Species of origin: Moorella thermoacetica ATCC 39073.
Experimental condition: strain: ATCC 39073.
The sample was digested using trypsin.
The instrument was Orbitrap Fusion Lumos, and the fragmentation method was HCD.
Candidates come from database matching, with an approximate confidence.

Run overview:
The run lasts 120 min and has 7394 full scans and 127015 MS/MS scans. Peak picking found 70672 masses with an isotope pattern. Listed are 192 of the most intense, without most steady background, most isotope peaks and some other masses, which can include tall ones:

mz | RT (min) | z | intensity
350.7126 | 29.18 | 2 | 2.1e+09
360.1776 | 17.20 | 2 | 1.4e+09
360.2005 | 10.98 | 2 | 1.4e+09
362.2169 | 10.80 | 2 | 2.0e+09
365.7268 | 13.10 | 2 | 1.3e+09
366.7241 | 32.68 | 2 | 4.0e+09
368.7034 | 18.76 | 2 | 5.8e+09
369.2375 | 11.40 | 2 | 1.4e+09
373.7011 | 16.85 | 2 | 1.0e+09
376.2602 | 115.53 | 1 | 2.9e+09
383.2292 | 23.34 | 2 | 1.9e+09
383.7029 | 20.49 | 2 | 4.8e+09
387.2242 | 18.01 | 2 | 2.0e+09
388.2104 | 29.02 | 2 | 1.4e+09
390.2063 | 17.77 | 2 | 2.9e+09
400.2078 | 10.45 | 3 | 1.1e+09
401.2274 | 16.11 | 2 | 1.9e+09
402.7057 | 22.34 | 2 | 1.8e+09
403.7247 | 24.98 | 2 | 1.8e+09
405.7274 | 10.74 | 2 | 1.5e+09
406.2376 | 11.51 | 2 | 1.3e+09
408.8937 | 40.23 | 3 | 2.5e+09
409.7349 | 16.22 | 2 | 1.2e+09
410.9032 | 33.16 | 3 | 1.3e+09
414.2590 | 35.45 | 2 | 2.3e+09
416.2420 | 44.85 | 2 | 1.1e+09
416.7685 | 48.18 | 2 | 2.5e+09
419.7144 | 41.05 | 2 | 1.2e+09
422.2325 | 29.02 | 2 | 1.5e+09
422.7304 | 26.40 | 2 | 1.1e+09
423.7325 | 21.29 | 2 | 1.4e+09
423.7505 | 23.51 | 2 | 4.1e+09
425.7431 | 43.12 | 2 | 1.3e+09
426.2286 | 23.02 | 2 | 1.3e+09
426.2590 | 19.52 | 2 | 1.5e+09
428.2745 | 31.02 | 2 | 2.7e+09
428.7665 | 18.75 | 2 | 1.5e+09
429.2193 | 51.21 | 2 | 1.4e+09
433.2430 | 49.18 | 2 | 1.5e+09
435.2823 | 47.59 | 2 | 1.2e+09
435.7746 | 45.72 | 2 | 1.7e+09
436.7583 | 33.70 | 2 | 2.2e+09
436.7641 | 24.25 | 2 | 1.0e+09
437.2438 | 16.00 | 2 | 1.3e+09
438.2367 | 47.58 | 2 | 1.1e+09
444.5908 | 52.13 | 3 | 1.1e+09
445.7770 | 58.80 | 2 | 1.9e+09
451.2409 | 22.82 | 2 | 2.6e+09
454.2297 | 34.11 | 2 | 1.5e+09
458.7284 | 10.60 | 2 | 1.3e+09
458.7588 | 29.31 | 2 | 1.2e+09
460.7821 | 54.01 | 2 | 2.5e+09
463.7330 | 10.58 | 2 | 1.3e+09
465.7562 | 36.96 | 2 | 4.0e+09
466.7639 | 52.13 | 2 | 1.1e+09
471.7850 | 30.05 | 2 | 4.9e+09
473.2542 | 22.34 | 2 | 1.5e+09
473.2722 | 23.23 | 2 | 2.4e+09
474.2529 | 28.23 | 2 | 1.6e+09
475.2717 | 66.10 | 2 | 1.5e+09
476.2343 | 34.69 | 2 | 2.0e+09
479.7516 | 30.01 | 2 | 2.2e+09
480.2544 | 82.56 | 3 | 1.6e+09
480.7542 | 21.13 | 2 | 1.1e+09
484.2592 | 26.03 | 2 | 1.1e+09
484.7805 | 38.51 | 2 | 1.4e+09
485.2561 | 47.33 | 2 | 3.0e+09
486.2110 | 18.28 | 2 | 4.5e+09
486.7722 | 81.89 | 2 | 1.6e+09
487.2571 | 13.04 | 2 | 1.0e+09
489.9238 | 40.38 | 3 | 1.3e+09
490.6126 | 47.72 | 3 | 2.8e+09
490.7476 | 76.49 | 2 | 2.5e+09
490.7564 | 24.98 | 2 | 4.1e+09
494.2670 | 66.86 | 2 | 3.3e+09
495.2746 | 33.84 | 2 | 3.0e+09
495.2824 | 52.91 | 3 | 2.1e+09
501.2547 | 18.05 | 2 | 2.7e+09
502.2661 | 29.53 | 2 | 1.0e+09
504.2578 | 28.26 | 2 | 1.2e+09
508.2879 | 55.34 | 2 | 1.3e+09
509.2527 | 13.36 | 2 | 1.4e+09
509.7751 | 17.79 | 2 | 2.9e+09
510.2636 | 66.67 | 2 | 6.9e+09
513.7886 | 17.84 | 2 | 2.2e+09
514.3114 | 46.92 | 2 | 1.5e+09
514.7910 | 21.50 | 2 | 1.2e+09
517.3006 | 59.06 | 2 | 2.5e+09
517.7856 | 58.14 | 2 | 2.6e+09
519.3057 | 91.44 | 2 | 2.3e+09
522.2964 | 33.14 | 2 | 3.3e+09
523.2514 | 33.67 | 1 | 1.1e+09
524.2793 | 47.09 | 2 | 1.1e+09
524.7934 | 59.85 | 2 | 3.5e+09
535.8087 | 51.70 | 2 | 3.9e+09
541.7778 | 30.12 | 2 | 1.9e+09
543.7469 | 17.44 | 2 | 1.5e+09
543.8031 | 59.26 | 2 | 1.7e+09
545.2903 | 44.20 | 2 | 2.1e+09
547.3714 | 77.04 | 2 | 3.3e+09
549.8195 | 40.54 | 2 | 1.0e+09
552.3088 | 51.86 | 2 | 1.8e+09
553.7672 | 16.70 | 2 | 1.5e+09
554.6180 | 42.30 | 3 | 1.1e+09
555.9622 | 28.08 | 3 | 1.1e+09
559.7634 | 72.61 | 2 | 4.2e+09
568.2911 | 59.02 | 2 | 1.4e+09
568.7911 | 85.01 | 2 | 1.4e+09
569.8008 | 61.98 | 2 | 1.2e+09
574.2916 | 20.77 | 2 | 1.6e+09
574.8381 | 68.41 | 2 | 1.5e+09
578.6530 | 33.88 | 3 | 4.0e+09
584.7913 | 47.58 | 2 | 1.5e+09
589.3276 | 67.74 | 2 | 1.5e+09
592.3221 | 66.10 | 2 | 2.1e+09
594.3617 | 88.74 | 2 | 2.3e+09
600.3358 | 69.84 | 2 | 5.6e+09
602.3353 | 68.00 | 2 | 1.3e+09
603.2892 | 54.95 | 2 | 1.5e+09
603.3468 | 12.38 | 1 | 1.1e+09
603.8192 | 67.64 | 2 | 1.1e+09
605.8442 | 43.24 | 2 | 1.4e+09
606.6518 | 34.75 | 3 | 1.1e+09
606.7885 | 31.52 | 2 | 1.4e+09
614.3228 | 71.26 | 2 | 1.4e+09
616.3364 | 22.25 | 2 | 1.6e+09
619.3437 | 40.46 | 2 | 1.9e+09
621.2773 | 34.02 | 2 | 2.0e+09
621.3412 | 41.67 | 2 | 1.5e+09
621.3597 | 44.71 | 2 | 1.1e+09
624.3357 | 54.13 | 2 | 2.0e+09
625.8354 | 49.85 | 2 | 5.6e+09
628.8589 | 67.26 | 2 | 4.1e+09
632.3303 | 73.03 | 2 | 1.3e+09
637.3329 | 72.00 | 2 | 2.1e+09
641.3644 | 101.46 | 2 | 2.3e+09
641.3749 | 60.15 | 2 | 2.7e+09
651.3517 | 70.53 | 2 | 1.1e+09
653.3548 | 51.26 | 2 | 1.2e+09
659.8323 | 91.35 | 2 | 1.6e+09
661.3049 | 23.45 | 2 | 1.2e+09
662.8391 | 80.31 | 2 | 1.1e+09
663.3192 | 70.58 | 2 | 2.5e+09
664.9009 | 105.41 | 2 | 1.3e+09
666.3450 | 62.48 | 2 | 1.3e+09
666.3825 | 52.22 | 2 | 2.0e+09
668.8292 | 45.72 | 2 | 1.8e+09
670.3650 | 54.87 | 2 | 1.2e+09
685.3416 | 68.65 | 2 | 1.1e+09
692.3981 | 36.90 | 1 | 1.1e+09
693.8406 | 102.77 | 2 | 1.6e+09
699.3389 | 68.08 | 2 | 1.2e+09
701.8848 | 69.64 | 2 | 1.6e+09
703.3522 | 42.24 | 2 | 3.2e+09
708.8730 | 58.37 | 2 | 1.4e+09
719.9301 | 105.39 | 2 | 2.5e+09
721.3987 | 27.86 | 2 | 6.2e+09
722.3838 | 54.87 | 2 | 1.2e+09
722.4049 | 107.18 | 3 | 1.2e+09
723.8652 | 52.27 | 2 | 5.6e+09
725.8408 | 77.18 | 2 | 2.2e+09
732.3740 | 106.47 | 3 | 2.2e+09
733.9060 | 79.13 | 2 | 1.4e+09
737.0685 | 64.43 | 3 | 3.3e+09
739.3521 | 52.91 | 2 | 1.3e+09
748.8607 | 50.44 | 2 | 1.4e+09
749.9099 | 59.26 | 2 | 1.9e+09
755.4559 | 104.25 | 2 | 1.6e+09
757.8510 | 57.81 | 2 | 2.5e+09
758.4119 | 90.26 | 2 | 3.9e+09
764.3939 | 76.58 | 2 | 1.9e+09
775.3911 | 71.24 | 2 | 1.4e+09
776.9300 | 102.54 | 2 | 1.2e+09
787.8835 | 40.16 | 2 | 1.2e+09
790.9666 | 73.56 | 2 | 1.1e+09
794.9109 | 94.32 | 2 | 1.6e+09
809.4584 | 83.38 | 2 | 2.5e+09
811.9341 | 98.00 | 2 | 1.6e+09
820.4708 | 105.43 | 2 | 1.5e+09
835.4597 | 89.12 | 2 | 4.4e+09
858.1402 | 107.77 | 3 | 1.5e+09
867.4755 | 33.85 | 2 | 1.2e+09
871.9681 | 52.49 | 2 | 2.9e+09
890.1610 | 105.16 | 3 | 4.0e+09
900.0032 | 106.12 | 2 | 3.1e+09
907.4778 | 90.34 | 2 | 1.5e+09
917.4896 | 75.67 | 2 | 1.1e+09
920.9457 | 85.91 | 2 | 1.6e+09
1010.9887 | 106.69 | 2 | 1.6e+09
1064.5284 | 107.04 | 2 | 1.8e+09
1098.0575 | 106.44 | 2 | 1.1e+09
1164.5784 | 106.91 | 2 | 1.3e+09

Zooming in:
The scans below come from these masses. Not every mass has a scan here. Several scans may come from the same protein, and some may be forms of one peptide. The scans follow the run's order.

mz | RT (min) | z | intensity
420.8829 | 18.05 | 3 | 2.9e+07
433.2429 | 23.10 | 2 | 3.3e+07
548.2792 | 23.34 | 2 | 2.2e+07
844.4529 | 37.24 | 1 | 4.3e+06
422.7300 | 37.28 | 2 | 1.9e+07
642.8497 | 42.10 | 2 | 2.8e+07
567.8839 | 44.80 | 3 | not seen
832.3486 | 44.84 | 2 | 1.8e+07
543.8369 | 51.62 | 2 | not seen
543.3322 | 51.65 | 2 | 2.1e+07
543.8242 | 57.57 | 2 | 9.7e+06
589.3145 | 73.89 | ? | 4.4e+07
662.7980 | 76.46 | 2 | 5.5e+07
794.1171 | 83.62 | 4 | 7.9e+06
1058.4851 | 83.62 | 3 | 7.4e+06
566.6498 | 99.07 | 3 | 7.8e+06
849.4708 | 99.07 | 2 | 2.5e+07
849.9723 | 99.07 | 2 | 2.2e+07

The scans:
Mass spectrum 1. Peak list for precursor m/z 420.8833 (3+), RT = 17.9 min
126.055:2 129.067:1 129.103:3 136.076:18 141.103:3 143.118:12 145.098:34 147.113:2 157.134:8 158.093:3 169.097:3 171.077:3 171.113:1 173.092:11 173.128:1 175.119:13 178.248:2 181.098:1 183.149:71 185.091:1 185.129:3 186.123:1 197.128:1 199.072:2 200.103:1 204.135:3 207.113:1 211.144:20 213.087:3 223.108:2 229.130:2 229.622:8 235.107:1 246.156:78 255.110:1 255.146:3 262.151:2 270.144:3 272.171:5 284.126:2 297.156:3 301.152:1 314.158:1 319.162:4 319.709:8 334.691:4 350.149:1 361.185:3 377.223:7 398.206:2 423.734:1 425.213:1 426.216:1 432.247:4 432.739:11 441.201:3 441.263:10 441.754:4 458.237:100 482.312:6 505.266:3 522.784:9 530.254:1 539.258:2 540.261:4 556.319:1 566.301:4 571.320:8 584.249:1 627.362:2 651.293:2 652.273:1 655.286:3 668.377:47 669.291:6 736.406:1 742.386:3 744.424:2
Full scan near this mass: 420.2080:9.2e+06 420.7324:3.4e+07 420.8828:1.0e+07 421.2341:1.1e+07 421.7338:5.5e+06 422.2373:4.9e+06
Top candidate: ESYQDRPIPR, probability 99%
Peak annotations: 175.119 (y1), 272.171 (y2), 482.312 (y4), 319.709 (y5++), 377.223 (y6++), 522.784 (y8++), 566.301 (y9++), 158.093 (y1-NH3), 255.146 (y2-NH3), 736.406 (y6-NH3), 432.247 (y7-H2O++), 432.739 (y7-NH3++), 199.072 (b2-H2O), 136.076 (Y immonium)
Likely co-fragmented peptide: TAPIPDAR, 2+, precursor 420.73. Ions: 173.092 (b2), 246.156 (y2), 270.144 (b3), 361.185 (y3), 458.237 (y4), 571.320 (y5), 668.377 (y6)

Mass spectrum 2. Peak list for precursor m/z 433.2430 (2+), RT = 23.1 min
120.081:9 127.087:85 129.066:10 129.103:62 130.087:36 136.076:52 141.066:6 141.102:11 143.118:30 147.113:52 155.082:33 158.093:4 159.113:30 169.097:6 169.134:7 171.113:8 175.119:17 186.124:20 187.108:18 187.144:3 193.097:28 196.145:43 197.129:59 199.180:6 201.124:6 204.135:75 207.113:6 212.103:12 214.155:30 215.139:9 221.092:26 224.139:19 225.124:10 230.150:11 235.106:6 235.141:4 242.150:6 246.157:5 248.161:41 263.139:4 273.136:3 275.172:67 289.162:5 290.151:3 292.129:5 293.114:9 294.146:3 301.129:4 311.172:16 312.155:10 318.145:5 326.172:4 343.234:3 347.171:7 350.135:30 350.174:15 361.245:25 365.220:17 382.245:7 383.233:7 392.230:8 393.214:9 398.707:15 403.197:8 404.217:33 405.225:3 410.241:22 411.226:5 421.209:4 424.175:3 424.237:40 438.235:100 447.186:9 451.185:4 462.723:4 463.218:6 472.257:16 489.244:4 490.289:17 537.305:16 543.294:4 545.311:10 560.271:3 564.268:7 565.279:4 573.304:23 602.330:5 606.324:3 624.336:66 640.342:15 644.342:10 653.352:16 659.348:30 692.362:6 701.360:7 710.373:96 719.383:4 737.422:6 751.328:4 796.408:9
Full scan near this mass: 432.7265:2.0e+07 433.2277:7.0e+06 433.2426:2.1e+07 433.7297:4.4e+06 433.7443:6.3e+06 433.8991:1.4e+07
Top candidate: QLSVYAGK, probability 99%
Peak annotations: 147.113 (y1), 204.135 (y2), 275.172 (y3), 438.235 (y4), 537.305 (y5), 624.336 (y6), 737.422 (y7), 242.150 (b2), 129.103 (y1-H2O), 130.087 (y1-NH3), 186.124 (y2-H2O), 187.108 (y2-NH3), 421.209 (y4-NH3), 606.324 (y6-H2O), 224.139 (b2-H2O), 225.124 (b2-NH3), 311.172 (b3-H2O), 312.155 (b3-NH3), 410.241 (b4-H2O), 411.226 (b4-NH3), 573.304 (b5-H2O), 644.342 (b6-H2O), 701.360 (b7-H2O), 214.155 (a2), 424.237 (precursor-H2O++), 292.129 (internal YAG), 350.174 (internal SVY), 136.076 (Y immonium)
Likely co-fragmented peptide: AVAVYHGLAENR, 3+, precursor 433.90. Ions: 171.113 (b2), 175.119 (y1), 289.162 (y2), 489.244 (y4), 602.330 (y5), 659.348 (y6), 796.408 (y7)

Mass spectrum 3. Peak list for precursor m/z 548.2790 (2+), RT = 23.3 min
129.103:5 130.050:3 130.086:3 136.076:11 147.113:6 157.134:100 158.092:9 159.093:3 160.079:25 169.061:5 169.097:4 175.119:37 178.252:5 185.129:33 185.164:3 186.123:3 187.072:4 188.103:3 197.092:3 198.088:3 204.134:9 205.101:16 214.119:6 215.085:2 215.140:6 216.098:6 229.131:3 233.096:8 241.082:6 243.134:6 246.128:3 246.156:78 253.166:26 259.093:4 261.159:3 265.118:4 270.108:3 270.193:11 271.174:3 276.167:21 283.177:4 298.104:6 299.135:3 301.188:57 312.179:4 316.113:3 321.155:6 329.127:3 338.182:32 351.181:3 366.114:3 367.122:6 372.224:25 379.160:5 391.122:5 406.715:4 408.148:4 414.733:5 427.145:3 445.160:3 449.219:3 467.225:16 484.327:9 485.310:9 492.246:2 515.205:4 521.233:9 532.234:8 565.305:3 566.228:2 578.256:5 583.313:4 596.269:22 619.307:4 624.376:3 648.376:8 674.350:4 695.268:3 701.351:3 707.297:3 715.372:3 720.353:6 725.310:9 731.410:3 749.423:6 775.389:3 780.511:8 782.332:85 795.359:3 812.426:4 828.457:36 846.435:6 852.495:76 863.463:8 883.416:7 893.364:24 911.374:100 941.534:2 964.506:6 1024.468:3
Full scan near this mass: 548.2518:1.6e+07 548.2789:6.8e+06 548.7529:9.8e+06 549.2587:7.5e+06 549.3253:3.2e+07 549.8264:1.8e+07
Top candidate: MTNTYIAPGK, probability 99%
Peak annotations: 147.113 (y1), 204.134 (y2), 301.188 (y3), 372.224 (y4), 485.310 (y5), 648.376 (y6), 749.423 (y7), 863.463 (y8), 964.506 (y9), 233.096 (b2), 129.103 (y1-H2O), 130.086 (y1-NH3), 186.123 (y2-H2O), 283.177 (y3-H2O), 731.410 (y7-H2O), 846.435 (y8-NH3), 215.085 (b2-H2O), 329.127 (b3-H2O), 205.101 (a2), 136.076 (Y immonium)

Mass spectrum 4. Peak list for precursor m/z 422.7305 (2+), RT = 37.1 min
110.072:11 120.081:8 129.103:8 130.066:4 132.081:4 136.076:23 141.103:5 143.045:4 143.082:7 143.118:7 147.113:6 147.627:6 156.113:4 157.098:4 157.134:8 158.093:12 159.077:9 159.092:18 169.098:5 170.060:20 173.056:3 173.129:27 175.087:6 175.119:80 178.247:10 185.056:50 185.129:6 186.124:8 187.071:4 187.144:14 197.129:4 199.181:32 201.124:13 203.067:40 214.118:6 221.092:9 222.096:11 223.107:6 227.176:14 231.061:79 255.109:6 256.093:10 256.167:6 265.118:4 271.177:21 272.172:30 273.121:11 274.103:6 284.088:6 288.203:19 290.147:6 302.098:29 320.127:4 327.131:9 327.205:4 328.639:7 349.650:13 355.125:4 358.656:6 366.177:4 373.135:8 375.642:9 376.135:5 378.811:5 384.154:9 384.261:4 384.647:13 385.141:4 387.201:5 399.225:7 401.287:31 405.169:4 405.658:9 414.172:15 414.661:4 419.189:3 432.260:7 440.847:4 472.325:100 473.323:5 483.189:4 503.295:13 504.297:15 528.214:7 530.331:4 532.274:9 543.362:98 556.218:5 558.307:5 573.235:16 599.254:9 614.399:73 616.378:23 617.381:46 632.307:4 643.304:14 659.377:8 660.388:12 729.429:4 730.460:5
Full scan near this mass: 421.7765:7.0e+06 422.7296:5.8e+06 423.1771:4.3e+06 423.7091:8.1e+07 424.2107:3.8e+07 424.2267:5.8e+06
Top candidate: DDAAAILR, probability 99%
Peak annotations: 175.119 (y1), 288.203 (y2), 401.287 (y3), 472.325 (y4), 543.362 (y5), 614.399 (y6), 729.429 (y7), 231.061 (b2), 302.098 (b3), 373.135 (b4), 158.093 (y1-NH3), 271.177 (y2-NH3), 384.261 (y3-NH3), 284.088 (b3-H2O), 355.125 (b4-H2O), 203.067 (a2), 274.103 (a3), 143.082 (internal AA), 157.134 (internal AI-CO), 159.077 (internal DA-CO), 185.129 (internal AI), 187.071 (internal DA), 199.181 (internal IL-CO), 214.118 (internal AAA), 227.176 (internal IL), 256.167 (internal AAI), 327.205 (internal AAAI)

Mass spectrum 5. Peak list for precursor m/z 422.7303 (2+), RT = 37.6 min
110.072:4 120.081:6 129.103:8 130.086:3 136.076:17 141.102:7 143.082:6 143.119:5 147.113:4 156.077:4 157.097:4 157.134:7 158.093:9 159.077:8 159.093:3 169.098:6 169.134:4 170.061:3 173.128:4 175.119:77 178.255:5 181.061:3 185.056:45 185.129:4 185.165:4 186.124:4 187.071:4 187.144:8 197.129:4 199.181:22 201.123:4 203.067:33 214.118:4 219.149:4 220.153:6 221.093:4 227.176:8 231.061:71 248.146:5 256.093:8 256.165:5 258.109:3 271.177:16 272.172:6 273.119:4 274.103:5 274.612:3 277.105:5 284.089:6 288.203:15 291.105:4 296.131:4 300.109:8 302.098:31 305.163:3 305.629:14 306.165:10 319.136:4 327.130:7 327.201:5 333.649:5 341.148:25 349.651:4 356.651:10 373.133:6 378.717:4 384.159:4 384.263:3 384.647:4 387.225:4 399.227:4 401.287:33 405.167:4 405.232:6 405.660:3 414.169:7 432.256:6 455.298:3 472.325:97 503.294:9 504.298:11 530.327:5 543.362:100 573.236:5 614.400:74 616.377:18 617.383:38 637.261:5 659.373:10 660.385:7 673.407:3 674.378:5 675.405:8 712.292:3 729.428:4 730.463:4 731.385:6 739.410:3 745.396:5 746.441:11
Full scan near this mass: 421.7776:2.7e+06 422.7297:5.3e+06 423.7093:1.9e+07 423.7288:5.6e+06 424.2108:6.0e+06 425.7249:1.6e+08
The same precursor as scan 4. Shared peaks include scan 4's b4, y1, y2, y3, y4, y5, y6 and y7.
Top candidate: DDAAAILR, probability 99%
Peak annotations: 175.119 (y1), 288.203 (y2), 401.287 (y3), 472.325 (y4), 543.362 (y5), 614.400 (y6), 729.428 (y7), 231.061 (b2), 302.098 (b3), 373.133 (b4), 158.093 (y1-NH3), 271.177 (y2-NH3), 384.263 (y3-NH3), 455.298 (y4-NH3), 284.089 (b3-H2O), 203.067 (a2), 274.103 (a3), 143.082 (internal AA), 157.134 (internal AI-CO), 159.077 (internal DA-CO), 185.129 (internal AI), 187.071 (internal DA), 199.181 (internal IL-CO), 214.118 (internal AAA), 227.176 (internal IL), 256.165 (internal AAI), 258.109 (internal DAA), 327.201 (internal AAAI)

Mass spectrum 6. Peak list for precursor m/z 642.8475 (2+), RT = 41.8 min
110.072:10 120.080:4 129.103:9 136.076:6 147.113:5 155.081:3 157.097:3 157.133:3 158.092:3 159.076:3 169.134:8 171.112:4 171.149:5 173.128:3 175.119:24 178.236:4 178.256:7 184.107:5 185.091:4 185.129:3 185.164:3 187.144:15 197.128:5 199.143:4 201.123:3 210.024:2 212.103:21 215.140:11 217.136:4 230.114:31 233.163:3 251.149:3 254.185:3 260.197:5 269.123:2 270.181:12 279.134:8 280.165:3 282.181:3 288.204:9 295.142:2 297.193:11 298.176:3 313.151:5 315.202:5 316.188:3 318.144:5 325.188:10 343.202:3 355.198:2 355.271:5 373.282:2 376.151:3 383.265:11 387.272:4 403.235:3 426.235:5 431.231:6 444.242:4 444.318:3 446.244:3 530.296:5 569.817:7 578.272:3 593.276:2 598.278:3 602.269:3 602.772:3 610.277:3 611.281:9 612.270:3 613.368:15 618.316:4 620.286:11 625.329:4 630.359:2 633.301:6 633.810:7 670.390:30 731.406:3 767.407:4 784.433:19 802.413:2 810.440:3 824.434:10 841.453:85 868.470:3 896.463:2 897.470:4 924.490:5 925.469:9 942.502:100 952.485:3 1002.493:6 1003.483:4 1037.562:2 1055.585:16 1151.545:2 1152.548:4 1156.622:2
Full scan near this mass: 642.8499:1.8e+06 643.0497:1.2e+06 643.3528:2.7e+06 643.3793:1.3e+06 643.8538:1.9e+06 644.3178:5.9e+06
Top candidate: GATLTGNGPEVLR, probability 99%
Peak annotations: 175.119 (y1), 288.204 (y2), 387.272 (y3), 613.368 (y5), 670.390 (y6), 784.433 (y7), 841.453 (y8), 942.502 (y9), 1055.585 (y10), 230.114 (b3), 343.202 (b4), 444.242 (b5), 158.092 (y1-NH3), 767.407 (y7-NH3), 824.434 (y8-NH3), 924.490 (y9-H2O), 925.469 (y9-NH3), 569.817 (y11-H2O++), 212.103 (b3-H2O), 325.188 (b4-H2O), 426.235 (b5-H2O), 598.278 (b7-NH3), 315.202 (a4), 155.081 (internal GP), 159.076 (internal TG), 187.144 (internal TL-CO), 197.128 (internal TL-H2O), 215.140 (internal TL), 269.123 (internal NGP), 298.176 (internal TLT-H2O), 316.188 (internal TLT)

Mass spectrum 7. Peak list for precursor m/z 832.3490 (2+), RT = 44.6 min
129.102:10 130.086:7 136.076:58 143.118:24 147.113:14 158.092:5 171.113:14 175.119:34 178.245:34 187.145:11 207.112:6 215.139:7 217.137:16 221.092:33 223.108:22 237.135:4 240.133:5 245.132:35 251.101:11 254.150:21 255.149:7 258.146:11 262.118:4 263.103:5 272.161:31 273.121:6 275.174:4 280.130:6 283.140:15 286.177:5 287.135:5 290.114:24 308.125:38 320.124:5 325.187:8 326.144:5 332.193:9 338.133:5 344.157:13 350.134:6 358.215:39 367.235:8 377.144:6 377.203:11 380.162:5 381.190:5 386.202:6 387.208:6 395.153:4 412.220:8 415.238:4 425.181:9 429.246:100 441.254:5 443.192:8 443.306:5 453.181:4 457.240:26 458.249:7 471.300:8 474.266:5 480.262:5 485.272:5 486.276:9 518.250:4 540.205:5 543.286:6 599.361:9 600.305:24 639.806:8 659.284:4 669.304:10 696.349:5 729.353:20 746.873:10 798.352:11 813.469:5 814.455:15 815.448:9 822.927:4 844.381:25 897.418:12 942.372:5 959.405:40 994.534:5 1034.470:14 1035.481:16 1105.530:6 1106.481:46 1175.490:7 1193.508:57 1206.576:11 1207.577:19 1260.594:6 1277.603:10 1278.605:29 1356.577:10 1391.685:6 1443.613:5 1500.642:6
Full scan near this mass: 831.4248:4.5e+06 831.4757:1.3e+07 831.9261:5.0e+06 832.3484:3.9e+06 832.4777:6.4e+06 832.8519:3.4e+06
Top candidate: YGSYSFDDEGNPGQK, probability 99%
Peak annotations: 147.113 (y1), 275.174 (y2), 332.193 (y3), 429.246 (y4), 543.286 (y5), 600.305 (y6), 729.353 (y7), 844.381 (y8), 959.405 (y9), 1106.481 (y10), 1193.508 (y11), 1356.577 (y12), 1443.613 (y13), 1500.642 (y14), 221.092 (b2), 308.125 (b3), 129.102 (y1-H2O), 130.086 (y1-NH3), 258.146 (y2-NH3), 412.220 (y4-NH3), 942.372 (y9-NH3), 1175.490 (y11-H2O), 290.114 (b3-H2O), 453.181 (b4-H2O), 540.205 (b5-H2O), 280.130 (a3), 223.108 (internal SY-CO), 251.101 (internal SY), 263.103 (internal FD), 283.140 (internal PGQ), 320.124 (internal SYS-H2O), 326.144 (internal GNPG), 338.133 (internal SYS), 350.134 (internal SFD), 136.076 (Y immonium)
Likely co-fragmented peptide: GITIATAHVEYETEK, 2+, precursor 831.42. Ions: 171.113 (b2), 272.161 (b3), 377.203 (y3), 798.352 (y6), 897.418 (y7), 1277.603 (y11)

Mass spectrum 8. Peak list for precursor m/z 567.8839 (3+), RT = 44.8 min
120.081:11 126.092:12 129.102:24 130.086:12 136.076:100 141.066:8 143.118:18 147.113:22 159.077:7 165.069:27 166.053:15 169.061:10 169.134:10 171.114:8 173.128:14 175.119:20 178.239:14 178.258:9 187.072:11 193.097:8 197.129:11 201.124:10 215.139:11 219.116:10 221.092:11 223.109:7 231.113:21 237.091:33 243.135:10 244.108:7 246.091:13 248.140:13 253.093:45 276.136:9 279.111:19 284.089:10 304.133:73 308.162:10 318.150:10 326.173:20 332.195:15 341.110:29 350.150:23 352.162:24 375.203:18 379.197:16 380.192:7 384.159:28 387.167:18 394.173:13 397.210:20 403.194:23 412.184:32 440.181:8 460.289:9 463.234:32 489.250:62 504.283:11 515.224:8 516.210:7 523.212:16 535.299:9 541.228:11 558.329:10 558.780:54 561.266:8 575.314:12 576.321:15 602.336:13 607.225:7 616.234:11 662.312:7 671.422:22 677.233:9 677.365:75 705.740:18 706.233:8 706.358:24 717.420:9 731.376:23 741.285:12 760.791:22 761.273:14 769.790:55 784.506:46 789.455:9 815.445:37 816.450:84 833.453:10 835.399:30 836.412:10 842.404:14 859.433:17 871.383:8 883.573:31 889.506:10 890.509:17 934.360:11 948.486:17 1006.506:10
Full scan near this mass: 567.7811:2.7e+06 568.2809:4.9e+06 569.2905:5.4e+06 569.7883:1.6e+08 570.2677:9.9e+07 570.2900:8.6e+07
Top candidate: none found

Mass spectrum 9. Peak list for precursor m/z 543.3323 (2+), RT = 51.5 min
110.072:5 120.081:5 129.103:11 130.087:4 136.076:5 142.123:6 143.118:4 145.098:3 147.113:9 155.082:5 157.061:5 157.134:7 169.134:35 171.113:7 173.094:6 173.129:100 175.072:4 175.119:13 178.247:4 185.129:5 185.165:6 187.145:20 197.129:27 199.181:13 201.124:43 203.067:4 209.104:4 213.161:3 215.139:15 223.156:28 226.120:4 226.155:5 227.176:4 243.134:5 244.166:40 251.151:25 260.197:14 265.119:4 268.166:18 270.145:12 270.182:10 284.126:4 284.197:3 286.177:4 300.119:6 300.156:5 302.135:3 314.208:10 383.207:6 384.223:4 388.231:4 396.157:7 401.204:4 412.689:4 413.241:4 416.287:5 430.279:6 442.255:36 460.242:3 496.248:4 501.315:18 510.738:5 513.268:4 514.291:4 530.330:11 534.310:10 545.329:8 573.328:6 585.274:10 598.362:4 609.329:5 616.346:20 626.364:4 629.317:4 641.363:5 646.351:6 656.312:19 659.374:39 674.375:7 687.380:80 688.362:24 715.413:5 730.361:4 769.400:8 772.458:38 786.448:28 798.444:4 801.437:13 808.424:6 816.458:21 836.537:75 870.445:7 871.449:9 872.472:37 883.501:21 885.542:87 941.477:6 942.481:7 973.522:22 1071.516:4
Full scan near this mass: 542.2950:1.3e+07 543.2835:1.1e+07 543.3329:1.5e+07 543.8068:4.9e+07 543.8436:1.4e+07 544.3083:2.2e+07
Top candidate: TVLIENGVLK, probability 99%
Peak annotations: 147.113 (y1), 260.197 (y2), 416.287 (y4), 530.330 (y5), 659.374 (y6), 772.458 (y7), 885.542 (y8), 201.124 (b2), 314.208 (b3), 129.103 (y1-H2O), 130.087 (y1-NH3), 641.363 (y6-H2O), 173.129 (a2), 270.182 (internal GVL), 384.223 (internal NGVL)
Likely co-fragmented peptide: ITAIDLTDPK, 2+, precursor 543.81. Ions: 215.139 (b2), 244.166 (y2), 286.177 (b3), 460.242 (y4), 514.291 (b5), 573.328 (y5), 801.437 (y7), 872.472 (y8), 973.522 (y9)

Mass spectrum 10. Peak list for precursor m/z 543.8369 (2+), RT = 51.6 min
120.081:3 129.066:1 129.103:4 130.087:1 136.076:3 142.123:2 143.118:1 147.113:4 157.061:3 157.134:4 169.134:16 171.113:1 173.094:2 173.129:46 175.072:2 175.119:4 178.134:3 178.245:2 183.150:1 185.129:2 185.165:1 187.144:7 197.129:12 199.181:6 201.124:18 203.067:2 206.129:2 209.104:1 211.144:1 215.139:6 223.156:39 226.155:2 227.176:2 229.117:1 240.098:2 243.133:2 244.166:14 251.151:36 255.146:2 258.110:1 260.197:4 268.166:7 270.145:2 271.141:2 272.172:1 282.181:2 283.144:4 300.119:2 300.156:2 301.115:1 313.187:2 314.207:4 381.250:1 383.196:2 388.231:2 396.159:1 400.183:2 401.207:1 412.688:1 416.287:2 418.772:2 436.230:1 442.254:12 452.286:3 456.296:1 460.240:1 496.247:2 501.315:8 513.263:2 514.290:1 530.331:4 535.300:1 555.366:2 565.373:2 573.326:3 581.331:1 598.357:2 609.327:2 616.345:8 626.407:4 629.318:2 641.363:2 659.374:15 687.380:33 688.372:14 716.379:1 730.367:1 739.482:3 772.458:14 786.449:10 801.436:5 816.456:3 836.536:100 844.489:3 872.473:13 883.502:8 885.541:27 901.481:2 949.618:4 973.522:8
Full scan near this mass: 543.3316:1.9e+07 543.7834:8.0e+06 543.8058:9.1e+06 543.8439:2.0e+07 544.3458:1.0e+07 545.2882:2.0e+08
Top candidate: TVLIENGVLK via the M+1 peak, probability 99%
Peak annotations: 147.113 (y1), 260.197 (y2), 416.287 (y4), 530.331 (y5), 659.374 (y6), 772.458 (y7), 885.541 (y8), 201.124 (b2), 314.207 (b3), 129.103 (y1-H2O), 130.087 (y1-NH3), 641.363 (y6-H2O), 173.129 (a2), 271.141 (internal NGV), 301.115 (internal ENG), 400.183 (internal ENGV)

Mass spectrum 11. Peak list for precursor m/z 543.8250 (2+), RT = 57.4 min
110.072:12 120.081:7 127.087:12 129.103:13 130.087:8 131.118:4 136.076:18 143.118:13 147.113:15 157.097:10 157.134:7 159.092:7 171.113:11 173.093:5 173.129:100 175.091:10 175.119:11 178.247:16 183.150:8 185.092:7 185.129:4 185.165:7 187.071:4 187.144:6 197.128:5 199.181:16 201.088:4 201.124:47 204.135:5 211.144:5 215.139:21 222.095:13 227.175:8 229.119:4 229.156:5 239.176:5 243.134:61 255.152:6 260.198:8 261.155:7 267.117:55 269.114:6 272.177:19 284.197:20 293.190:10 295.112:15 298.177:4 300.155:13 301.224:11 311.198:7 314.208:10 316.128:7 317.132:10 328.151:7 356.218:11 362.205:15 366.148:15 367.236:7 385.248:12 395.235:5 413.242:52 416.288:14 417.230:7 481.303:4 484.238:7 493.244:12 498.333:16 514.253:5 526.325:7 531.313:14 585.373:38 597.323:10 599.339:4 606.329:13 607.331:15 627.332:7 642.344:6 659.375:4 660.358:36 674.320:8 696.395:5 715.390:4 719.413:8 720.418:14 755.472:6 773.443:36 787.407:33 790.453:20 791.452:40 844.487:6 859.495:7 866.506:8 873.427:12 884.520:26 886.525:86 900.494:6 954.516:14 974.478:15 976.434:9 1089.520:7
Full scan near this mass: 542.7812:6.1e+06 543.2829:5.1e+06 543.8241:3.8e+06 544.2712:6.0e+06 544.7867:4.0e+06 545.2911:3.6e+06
Relative to scan 9, the neutral mass is about 0.99 Da heavier. Recurring here: scan 9's b2, b3, y1, y2 and y4. Shifted by that mass: that scan's y5 to 531.313, y6 to 660.358, y7 to 773.443, y8 to 886.525.
Top candidate: TVLIEN(deam)GVLK, probability 99%
Peak annotations: 147.113 (y1), 260.198 (y2), 416.288 (y4), 531.313 (y5), 660.358 (y6), 773.443 (y7), 886.525 (y8), 201.124 (b2), 314.208 (b3), 129.103 (y1-H2O), 130.087 (y1-NH3), 642.344 (y6-H2O), 173.129 (a2), 356.218 (internal LIE)

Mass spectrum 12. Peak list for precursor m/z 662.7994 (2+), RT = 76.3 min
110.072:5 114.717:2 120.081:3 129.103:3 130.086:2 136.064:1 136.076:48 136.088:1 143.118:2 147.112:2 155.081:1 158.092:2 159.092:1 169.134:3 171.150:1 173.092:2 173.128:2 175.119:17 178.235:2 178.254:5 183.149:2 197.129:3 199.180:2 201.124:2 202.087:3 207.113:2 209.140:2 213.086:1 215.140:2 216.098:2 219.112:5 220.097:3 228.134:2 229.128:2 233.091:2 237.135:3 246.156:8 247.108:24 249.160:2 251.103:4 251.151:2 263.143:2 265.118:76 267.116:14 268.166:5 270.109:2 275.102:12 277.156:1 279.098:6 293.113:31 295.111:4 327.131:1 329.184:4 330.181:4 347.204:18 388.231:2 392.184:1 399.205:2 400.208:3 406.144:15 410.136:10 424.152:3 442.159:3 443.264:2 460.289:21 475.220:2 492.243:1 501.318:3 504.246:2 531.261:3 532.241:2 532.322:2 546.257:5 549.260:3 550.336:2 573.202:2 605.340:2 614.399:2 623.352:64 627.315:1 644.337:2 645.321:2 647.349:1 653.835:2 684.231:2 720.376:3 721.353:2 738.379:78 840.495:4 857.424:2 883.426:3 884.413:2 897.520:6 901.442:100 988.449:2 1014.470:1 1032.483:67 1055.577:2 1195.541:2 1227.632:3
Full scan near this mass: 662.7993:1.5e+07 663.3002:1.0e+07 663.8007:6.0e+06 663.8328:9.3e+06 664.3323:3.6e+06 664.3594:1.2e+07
Top candidate: EYMYDYLTAR, probability 99%
Peak annotations: 175.119 (y1), 246.156 (y2), 347.204 (y3), 460.289 (y4), 623.352 (y5), 738.379 (y6), 901.442 (y7), 1032.483 (y8), 1195.541 (y9), 293.113 (b2), 424.152 (b3), 158.092 (y1-NH3), 229.128 (y2-NH3), 330.181 (y3-NH3), 443.264 (y4-NH3), 605.340 (y5-H2O), 721.353 (y6-NH3), 883.426 (y7-H2O), 884.413 (y7-NH3), 1014.470 (y8-H2O), 275.102 (b2-H2O), 406.144 (b3-H2O), 684.231 (b5-H2O), 265.118 (a2), 155.081 (internal TA-H2O), 173.092 (internal TA), 197.129 (internal LT-H2O), 215.140 (internal LT), 249.160 (internal YL-CO), 251.103 (internal YD-CO), 267.116 (internal YM-CO), 277.156 (internal YL), 279.098 (internal YD), 295.111 (internal YM), 392.184 (internal DYL), 410.136 (internal MYD), 442.159 (internal YDY), 573.202 (internal YMYD), 136.076 (Y immonium)
Likely co-fragmented peptide: HVVTLIPGDGTGPELIAAAR, 3+, precursor 663.04. Ions: 237.135 (b2), 388.231 (y4), 501.318 (y5), 550.336 (b5), 614.399 (y6), 840.495 (y8), 897.520 (y9), 1227.632 (y13)

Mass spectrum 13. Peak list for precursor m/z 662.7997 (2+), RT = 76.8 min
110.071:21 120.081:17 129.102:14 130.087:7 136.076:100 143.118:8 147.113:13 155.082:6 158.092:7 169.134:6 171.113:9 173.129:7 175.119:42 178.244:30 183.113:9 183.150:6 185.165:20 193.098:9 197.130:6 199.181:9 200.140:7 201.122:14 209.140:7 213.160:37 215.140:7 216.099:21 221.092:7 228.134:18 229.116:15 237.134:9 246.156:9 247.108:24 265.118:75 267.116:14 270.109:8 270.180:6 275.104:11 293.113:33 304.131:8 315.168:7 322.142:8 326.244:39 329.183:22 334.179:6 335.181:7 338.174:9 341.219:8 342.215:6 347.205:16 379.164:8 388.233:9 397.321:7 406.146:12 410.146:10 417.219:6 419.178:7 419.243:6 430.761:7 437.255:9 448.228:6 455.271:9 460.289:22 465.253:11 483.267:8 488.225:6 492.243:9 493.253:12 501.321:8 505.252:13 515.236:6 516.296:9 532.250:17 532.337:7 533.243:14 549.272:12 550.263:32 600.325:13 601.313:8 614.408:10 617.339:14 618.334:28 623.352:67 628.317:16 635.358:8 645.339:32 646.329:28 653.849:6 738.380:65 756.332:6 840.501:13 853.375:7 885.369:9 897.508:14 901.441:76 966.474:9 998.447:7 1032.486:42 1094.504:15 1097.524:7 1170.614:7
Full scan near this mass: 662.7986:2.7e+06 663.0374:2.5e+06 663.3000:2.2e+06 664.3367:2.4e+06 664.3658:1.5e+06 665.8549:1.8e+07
The same precursor as scan 12. The peaks in common include scan 12's y1, y2, y3, y4, y5, y6, y7 and y8.
Top candidate: EYMYDYLTAR, probability 99%
Peak annotations: 175.119 (y1), 246.156 (y2), 347.205 (y3), 460.289 (y4), 623.352 (y5), 738.380 (y6), 901.441 (y7), 1032.486 (y8), 293.113 (b2), 158.092 (y1-NH3), 275.104 (b2-H2O), 406.146 (b3-H2O), 265.118 (a2), 136.076 (Y immonium)

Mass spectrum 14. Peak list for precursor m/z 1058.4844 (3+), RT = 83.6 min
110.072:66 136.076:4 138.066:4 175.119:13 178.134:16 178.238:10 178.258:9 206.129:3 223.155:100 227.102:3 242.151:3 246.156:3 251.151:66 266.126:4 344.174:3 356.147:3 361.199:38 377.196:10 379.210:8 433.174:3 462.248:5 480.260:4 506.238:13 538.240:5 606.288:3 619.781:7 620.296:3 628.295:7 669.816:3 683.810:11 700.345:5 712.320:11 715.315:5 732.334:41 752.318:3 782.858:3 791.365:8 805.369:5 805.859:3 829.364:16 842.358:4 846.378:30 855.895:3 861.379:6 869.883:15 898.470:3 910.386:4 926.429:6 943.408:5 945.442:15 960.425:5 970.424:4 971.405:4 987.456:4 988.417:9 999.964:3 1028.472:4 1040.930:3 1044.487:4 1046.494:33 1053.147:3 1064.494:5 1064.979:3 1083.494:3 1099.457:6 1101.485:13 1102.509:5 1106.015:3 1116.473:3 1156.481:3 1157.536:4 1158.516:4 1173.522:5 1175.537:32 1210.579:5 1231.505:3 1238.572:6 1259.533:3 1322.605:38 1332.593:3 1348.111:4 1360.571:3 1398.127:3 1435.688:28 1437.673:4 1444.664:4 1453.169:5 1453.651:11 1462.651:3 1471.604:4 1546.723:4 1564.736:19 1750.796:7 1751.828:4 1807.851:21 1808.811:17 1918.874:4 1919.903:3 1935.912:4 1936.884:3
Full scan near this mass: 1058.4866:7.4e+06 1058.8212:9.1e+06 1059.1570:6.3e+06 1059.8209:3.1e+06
Top candidate: HIQTGYESAGGHQGWELFETVNPEEMAR, probability 99%
Peak annotations: 175.119 (y1), 246.156 (y2), 377.196 (y3), 506.238 (y4), 732.334 (y6), 846.378 (y7), 945.442 (y8), 1046.494 (y9), 1175.537 (y10), 1322.605 (y11), 1435.688 (y12), 1564.736 (y13), 782.858 (y13++), 1750.796 (y14), 1807.851 (y15), 1935.912 (y16), 1398.127 (y25++), 251.151 (b2), 379.210 (b3), 480.260 (b4), 700.345 (b6), 987.456 (b9), 1044.487 (b10), 1101.485 (b11), 1238.572 (b12), 619.781 (b12++), 683.810 (b13++), 712.320 (b14++), 805.369 (b15++), 869.883 (b16++), 926.429 (b17++), 999.964 (b18++), 1064.494 (b19++), 715.315 (y6-NH3), 829.364 (y7-NH3), 1028.472 (y9-H2O), 1157.536 (y10-H2O), 1158.516 (y10-NH3), 1546.723 (y13-H2O), 1918.874 (y16-NH3), 1453.169 (y26-H2O++), 1453.651 (y26-NH3++), 361.199 (b3-H2O), 462.248 (b4-H2O), 970.424 (b9-NH3), 1083.494 (b11-H2O), 861.379 (b16-NH3++), 1106.015 (b20-H2O++), 223.155 (a2), 227.102 (internal PE), 242.151 (internal IQ), 266.126 (internal HQ), 356.147 (internal PEE), 110.072 (H immonium), 136.076 (Y immonium)

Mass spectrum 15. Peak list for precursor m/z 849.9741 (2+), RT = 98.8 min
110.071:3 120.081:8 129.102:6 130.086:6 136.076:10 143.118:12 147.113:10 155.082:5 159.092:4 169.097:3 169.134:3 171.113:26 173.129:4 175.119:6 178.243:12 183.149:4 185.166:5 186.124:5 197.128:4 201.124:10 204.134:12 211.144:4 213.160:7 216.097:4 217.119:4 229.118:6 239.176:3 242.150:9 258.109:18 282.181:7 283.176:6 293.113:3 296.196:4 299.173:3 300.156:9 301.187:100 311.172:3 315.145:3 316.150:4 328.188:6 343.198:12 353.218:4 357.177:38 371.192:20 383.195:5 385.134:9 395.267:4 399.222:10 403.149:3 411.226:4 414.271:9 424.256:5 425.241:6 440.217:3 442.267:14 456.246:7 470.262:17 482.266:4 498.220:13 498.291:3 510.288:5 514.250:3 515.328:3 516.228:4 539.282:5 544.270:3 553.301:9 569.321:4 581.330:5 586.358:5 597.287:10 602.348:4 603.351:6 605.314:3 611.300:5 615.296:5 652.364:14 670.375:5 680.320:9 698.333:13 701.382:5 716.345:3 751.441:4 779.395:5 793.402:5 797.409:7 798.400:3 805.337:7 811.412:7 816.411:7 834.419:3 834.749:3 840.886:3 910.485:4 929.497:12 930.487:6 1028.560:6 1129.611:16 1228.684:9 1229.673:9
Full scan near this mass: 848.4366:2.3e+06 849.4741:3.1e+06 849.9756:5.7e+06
Top candidate: VAADIVTVIDDATIPGK via the M+1 peak, probability 99%
Peak annotations: 147.113 (y1), 204.134 (y2), 301.187 (y3), 414.271 (y4), 586.358 (y6), 701.382 (y7), 816.411 (y8), 929.497 (y9), 1028.560 (y10), 1129.611 (y11), 1228.684 (y12), 171.113 (b2), 242.150 (b3), 357.177 (b4), 470.262 (b5), 569.321 (b6), 670.375 (b7), 129.102 (y1-H2O), 130.086 (y1-NH3), 186.124 (y2-H2O), 283.176 (y3-H2O), 498.291 (y5-NH3), 798.400 (y8-H2O), 456.246 (y9-H2O++), 652.364 (b7-H2O), 751.441 (b8-H2O), 143.118 (a2), 442.267 (a5), 155.082 (internal PG), 173.129 (internal VT-CO), 183.149 (internal IP-CO), 185.166 (internal IV-CO), 201.124 (internal VT), 211.144 (internal IP), 213.160 (internal IV), 229.118 (internal DI), 258.109 (internal AAD), 300.156 (internal ADI), 328.188 (internal DIV), 371.192 (internal AADI), 399.222 (internal ADIV), 403.149 (internal DDAT)

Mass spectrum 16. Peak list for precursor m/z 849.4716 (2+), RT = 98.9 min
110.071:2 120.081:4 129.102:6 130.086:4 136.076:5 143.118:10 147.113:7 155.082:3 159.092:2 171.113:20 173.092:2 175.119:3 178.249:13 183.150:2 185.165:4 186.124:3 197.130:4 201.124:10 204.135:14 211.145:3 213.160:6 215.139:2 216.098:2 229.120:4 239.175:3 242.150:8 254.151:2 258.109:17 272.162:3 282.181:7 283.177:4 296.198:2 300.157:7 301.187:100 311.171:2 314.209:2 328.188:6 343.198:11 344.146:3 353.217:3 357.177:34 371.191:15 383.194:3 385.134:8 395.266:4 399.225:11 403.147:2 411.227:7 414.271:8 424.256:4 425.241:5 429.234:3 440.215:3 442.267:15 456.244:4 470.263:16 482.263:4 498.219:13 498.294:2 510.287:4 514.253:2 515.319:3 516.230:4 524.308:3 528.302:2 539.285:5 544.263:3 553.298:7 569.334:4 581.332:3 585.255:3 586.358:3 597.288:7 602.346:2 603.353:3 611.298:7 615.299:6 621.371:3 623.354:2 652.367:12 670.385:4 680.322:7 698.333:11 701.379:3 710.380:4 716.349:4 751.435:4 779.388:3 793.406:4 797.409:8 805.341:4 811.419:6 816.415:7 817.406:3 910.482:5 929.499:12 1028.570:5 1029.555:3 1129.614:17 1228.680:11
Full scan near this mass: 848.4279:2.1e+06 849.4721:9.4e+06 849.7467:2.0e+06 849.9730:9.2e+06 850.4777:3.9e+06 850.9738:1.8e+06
Top candidate: VAADIVTVIDDATIPGK, probability 99%
Peak annotations: 147.113 (y1), 204.135 (y2), 301.187 (y3), 414.271 (y4), 515.319 (y5), 586.358 (y6), 701.379 (y7), 816.415 (y8), 929.499 (y9), 1028.570 (y10), 1129.614 (y11), 1228.680 (y12), 171.113 (b2), 242.150 (b3), 357.177 (b4), 470.263 (b5), 569.334 (b6), 670.385 (b7), 129.102 (y1-H2O), 130.086 (y1-NH3), 186.124 (y2-H2O), 283.177 (y3-H2O), 498.294 (y5-NH3), 456.244 (y9-H2O++), 652.367 (b7-H2O), 751.435 (b8-H2O), 143.118 (a2), 442.267 (a5), 155.082 (internal PG), 173.092 (internal AT), 183.150 (internal IP-CO), 185.165 (internal IV-CO), 197.130 (internal TI-H2O), 201.124 (internal VT), 211.145 (internal IP), 213.160 (internal IV), 215.139 (internal TI), 229.120 (internal DI), 258.109 (internal AAD), 296.198 (internal IVT-H2O), 300.157 (internal ADI), 314.209 (internal IVT), 328.188 (internal DIV), 344.146 (internal IDD), 371.191 (internal AADI), 399.225 (internal ADIV), 403.147 (internal DDAT), 429.234 (internal DIVT)

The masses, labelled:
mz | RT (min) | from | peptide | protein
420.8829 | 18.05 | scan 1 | ESYQDRPIPR | Metalloprotease TldD (Q2RI88)
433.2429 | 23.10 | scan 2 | QLSVYAGK | Metalloprotease TldD (Q2RI88)
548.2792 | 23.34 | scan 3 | MTNTYIAPGK | Metalloprotease TldD (Q2RI88)
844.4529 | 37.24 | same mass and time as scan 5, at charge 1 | DDAAAILR | Metalloprotease TldD (Q2RI88)
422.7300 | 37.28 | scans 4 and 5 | DDAAAILR | Metalloprotease TldD (Q2RI88)
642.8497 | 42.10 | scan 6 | GATLTGNGPEVLR | Metalloprotease TldD (Q2RI88)
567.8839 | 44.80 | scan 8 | no label | -
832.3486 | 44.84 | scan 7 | YGSYSFDDEGNPGQK | Metalloprotease TldD (Q2RI88)
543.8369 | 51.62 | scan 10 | TVLIENGVLK via the M+1 peak | Metalloprotease TldD (Q2RI88)
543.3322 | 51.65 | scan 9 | TVLIENGVLK | Metalloprotease TldD (Q2RI88)
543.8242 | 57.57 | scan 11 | TVLIEN(deam)GVLK | Metalloprotease TldD (Q2RI88)
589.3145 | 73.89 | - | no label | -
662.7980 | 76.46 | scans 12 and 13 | EYMYDYLTAR | Metalloprotease TldD (Q2RI88)
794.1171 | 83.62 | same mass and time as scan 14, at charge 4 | HIQTGYESAGGHQGWELFETVNPEEMAR | Metalloprotease TldD (Q2RI88)
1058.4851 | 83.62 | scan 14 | HIQTGYESAGGHQGWELFETVNPEEMAR | Metalloprotease TldD (Q2RI88)
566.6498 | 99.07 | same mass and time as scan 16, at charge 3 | VAADIVTVIDDATIPGK | Metalloprotease TldD (Q2RI88)
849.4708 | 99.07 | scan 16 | VAADIVTVIDDATIPGK | Metalloprotease TldD (Q2RI88)
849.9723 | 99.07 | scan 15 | VAADIVTVIDDATIPGK via the M+1 peak | Metalloprotease TldD (Q2RI88)

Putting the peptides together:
- Scans 1, 2, 3, 4, 5, 6, 7, 9, 10, 11, 12, 13, 14, 15 and 16: 10 peptides of Metalloprotease TldD (Moth_1542, Q2RI88). These scans cover residues 183-210, 259-266, 271-322, 335-362 and 406-418 of its 467 residues.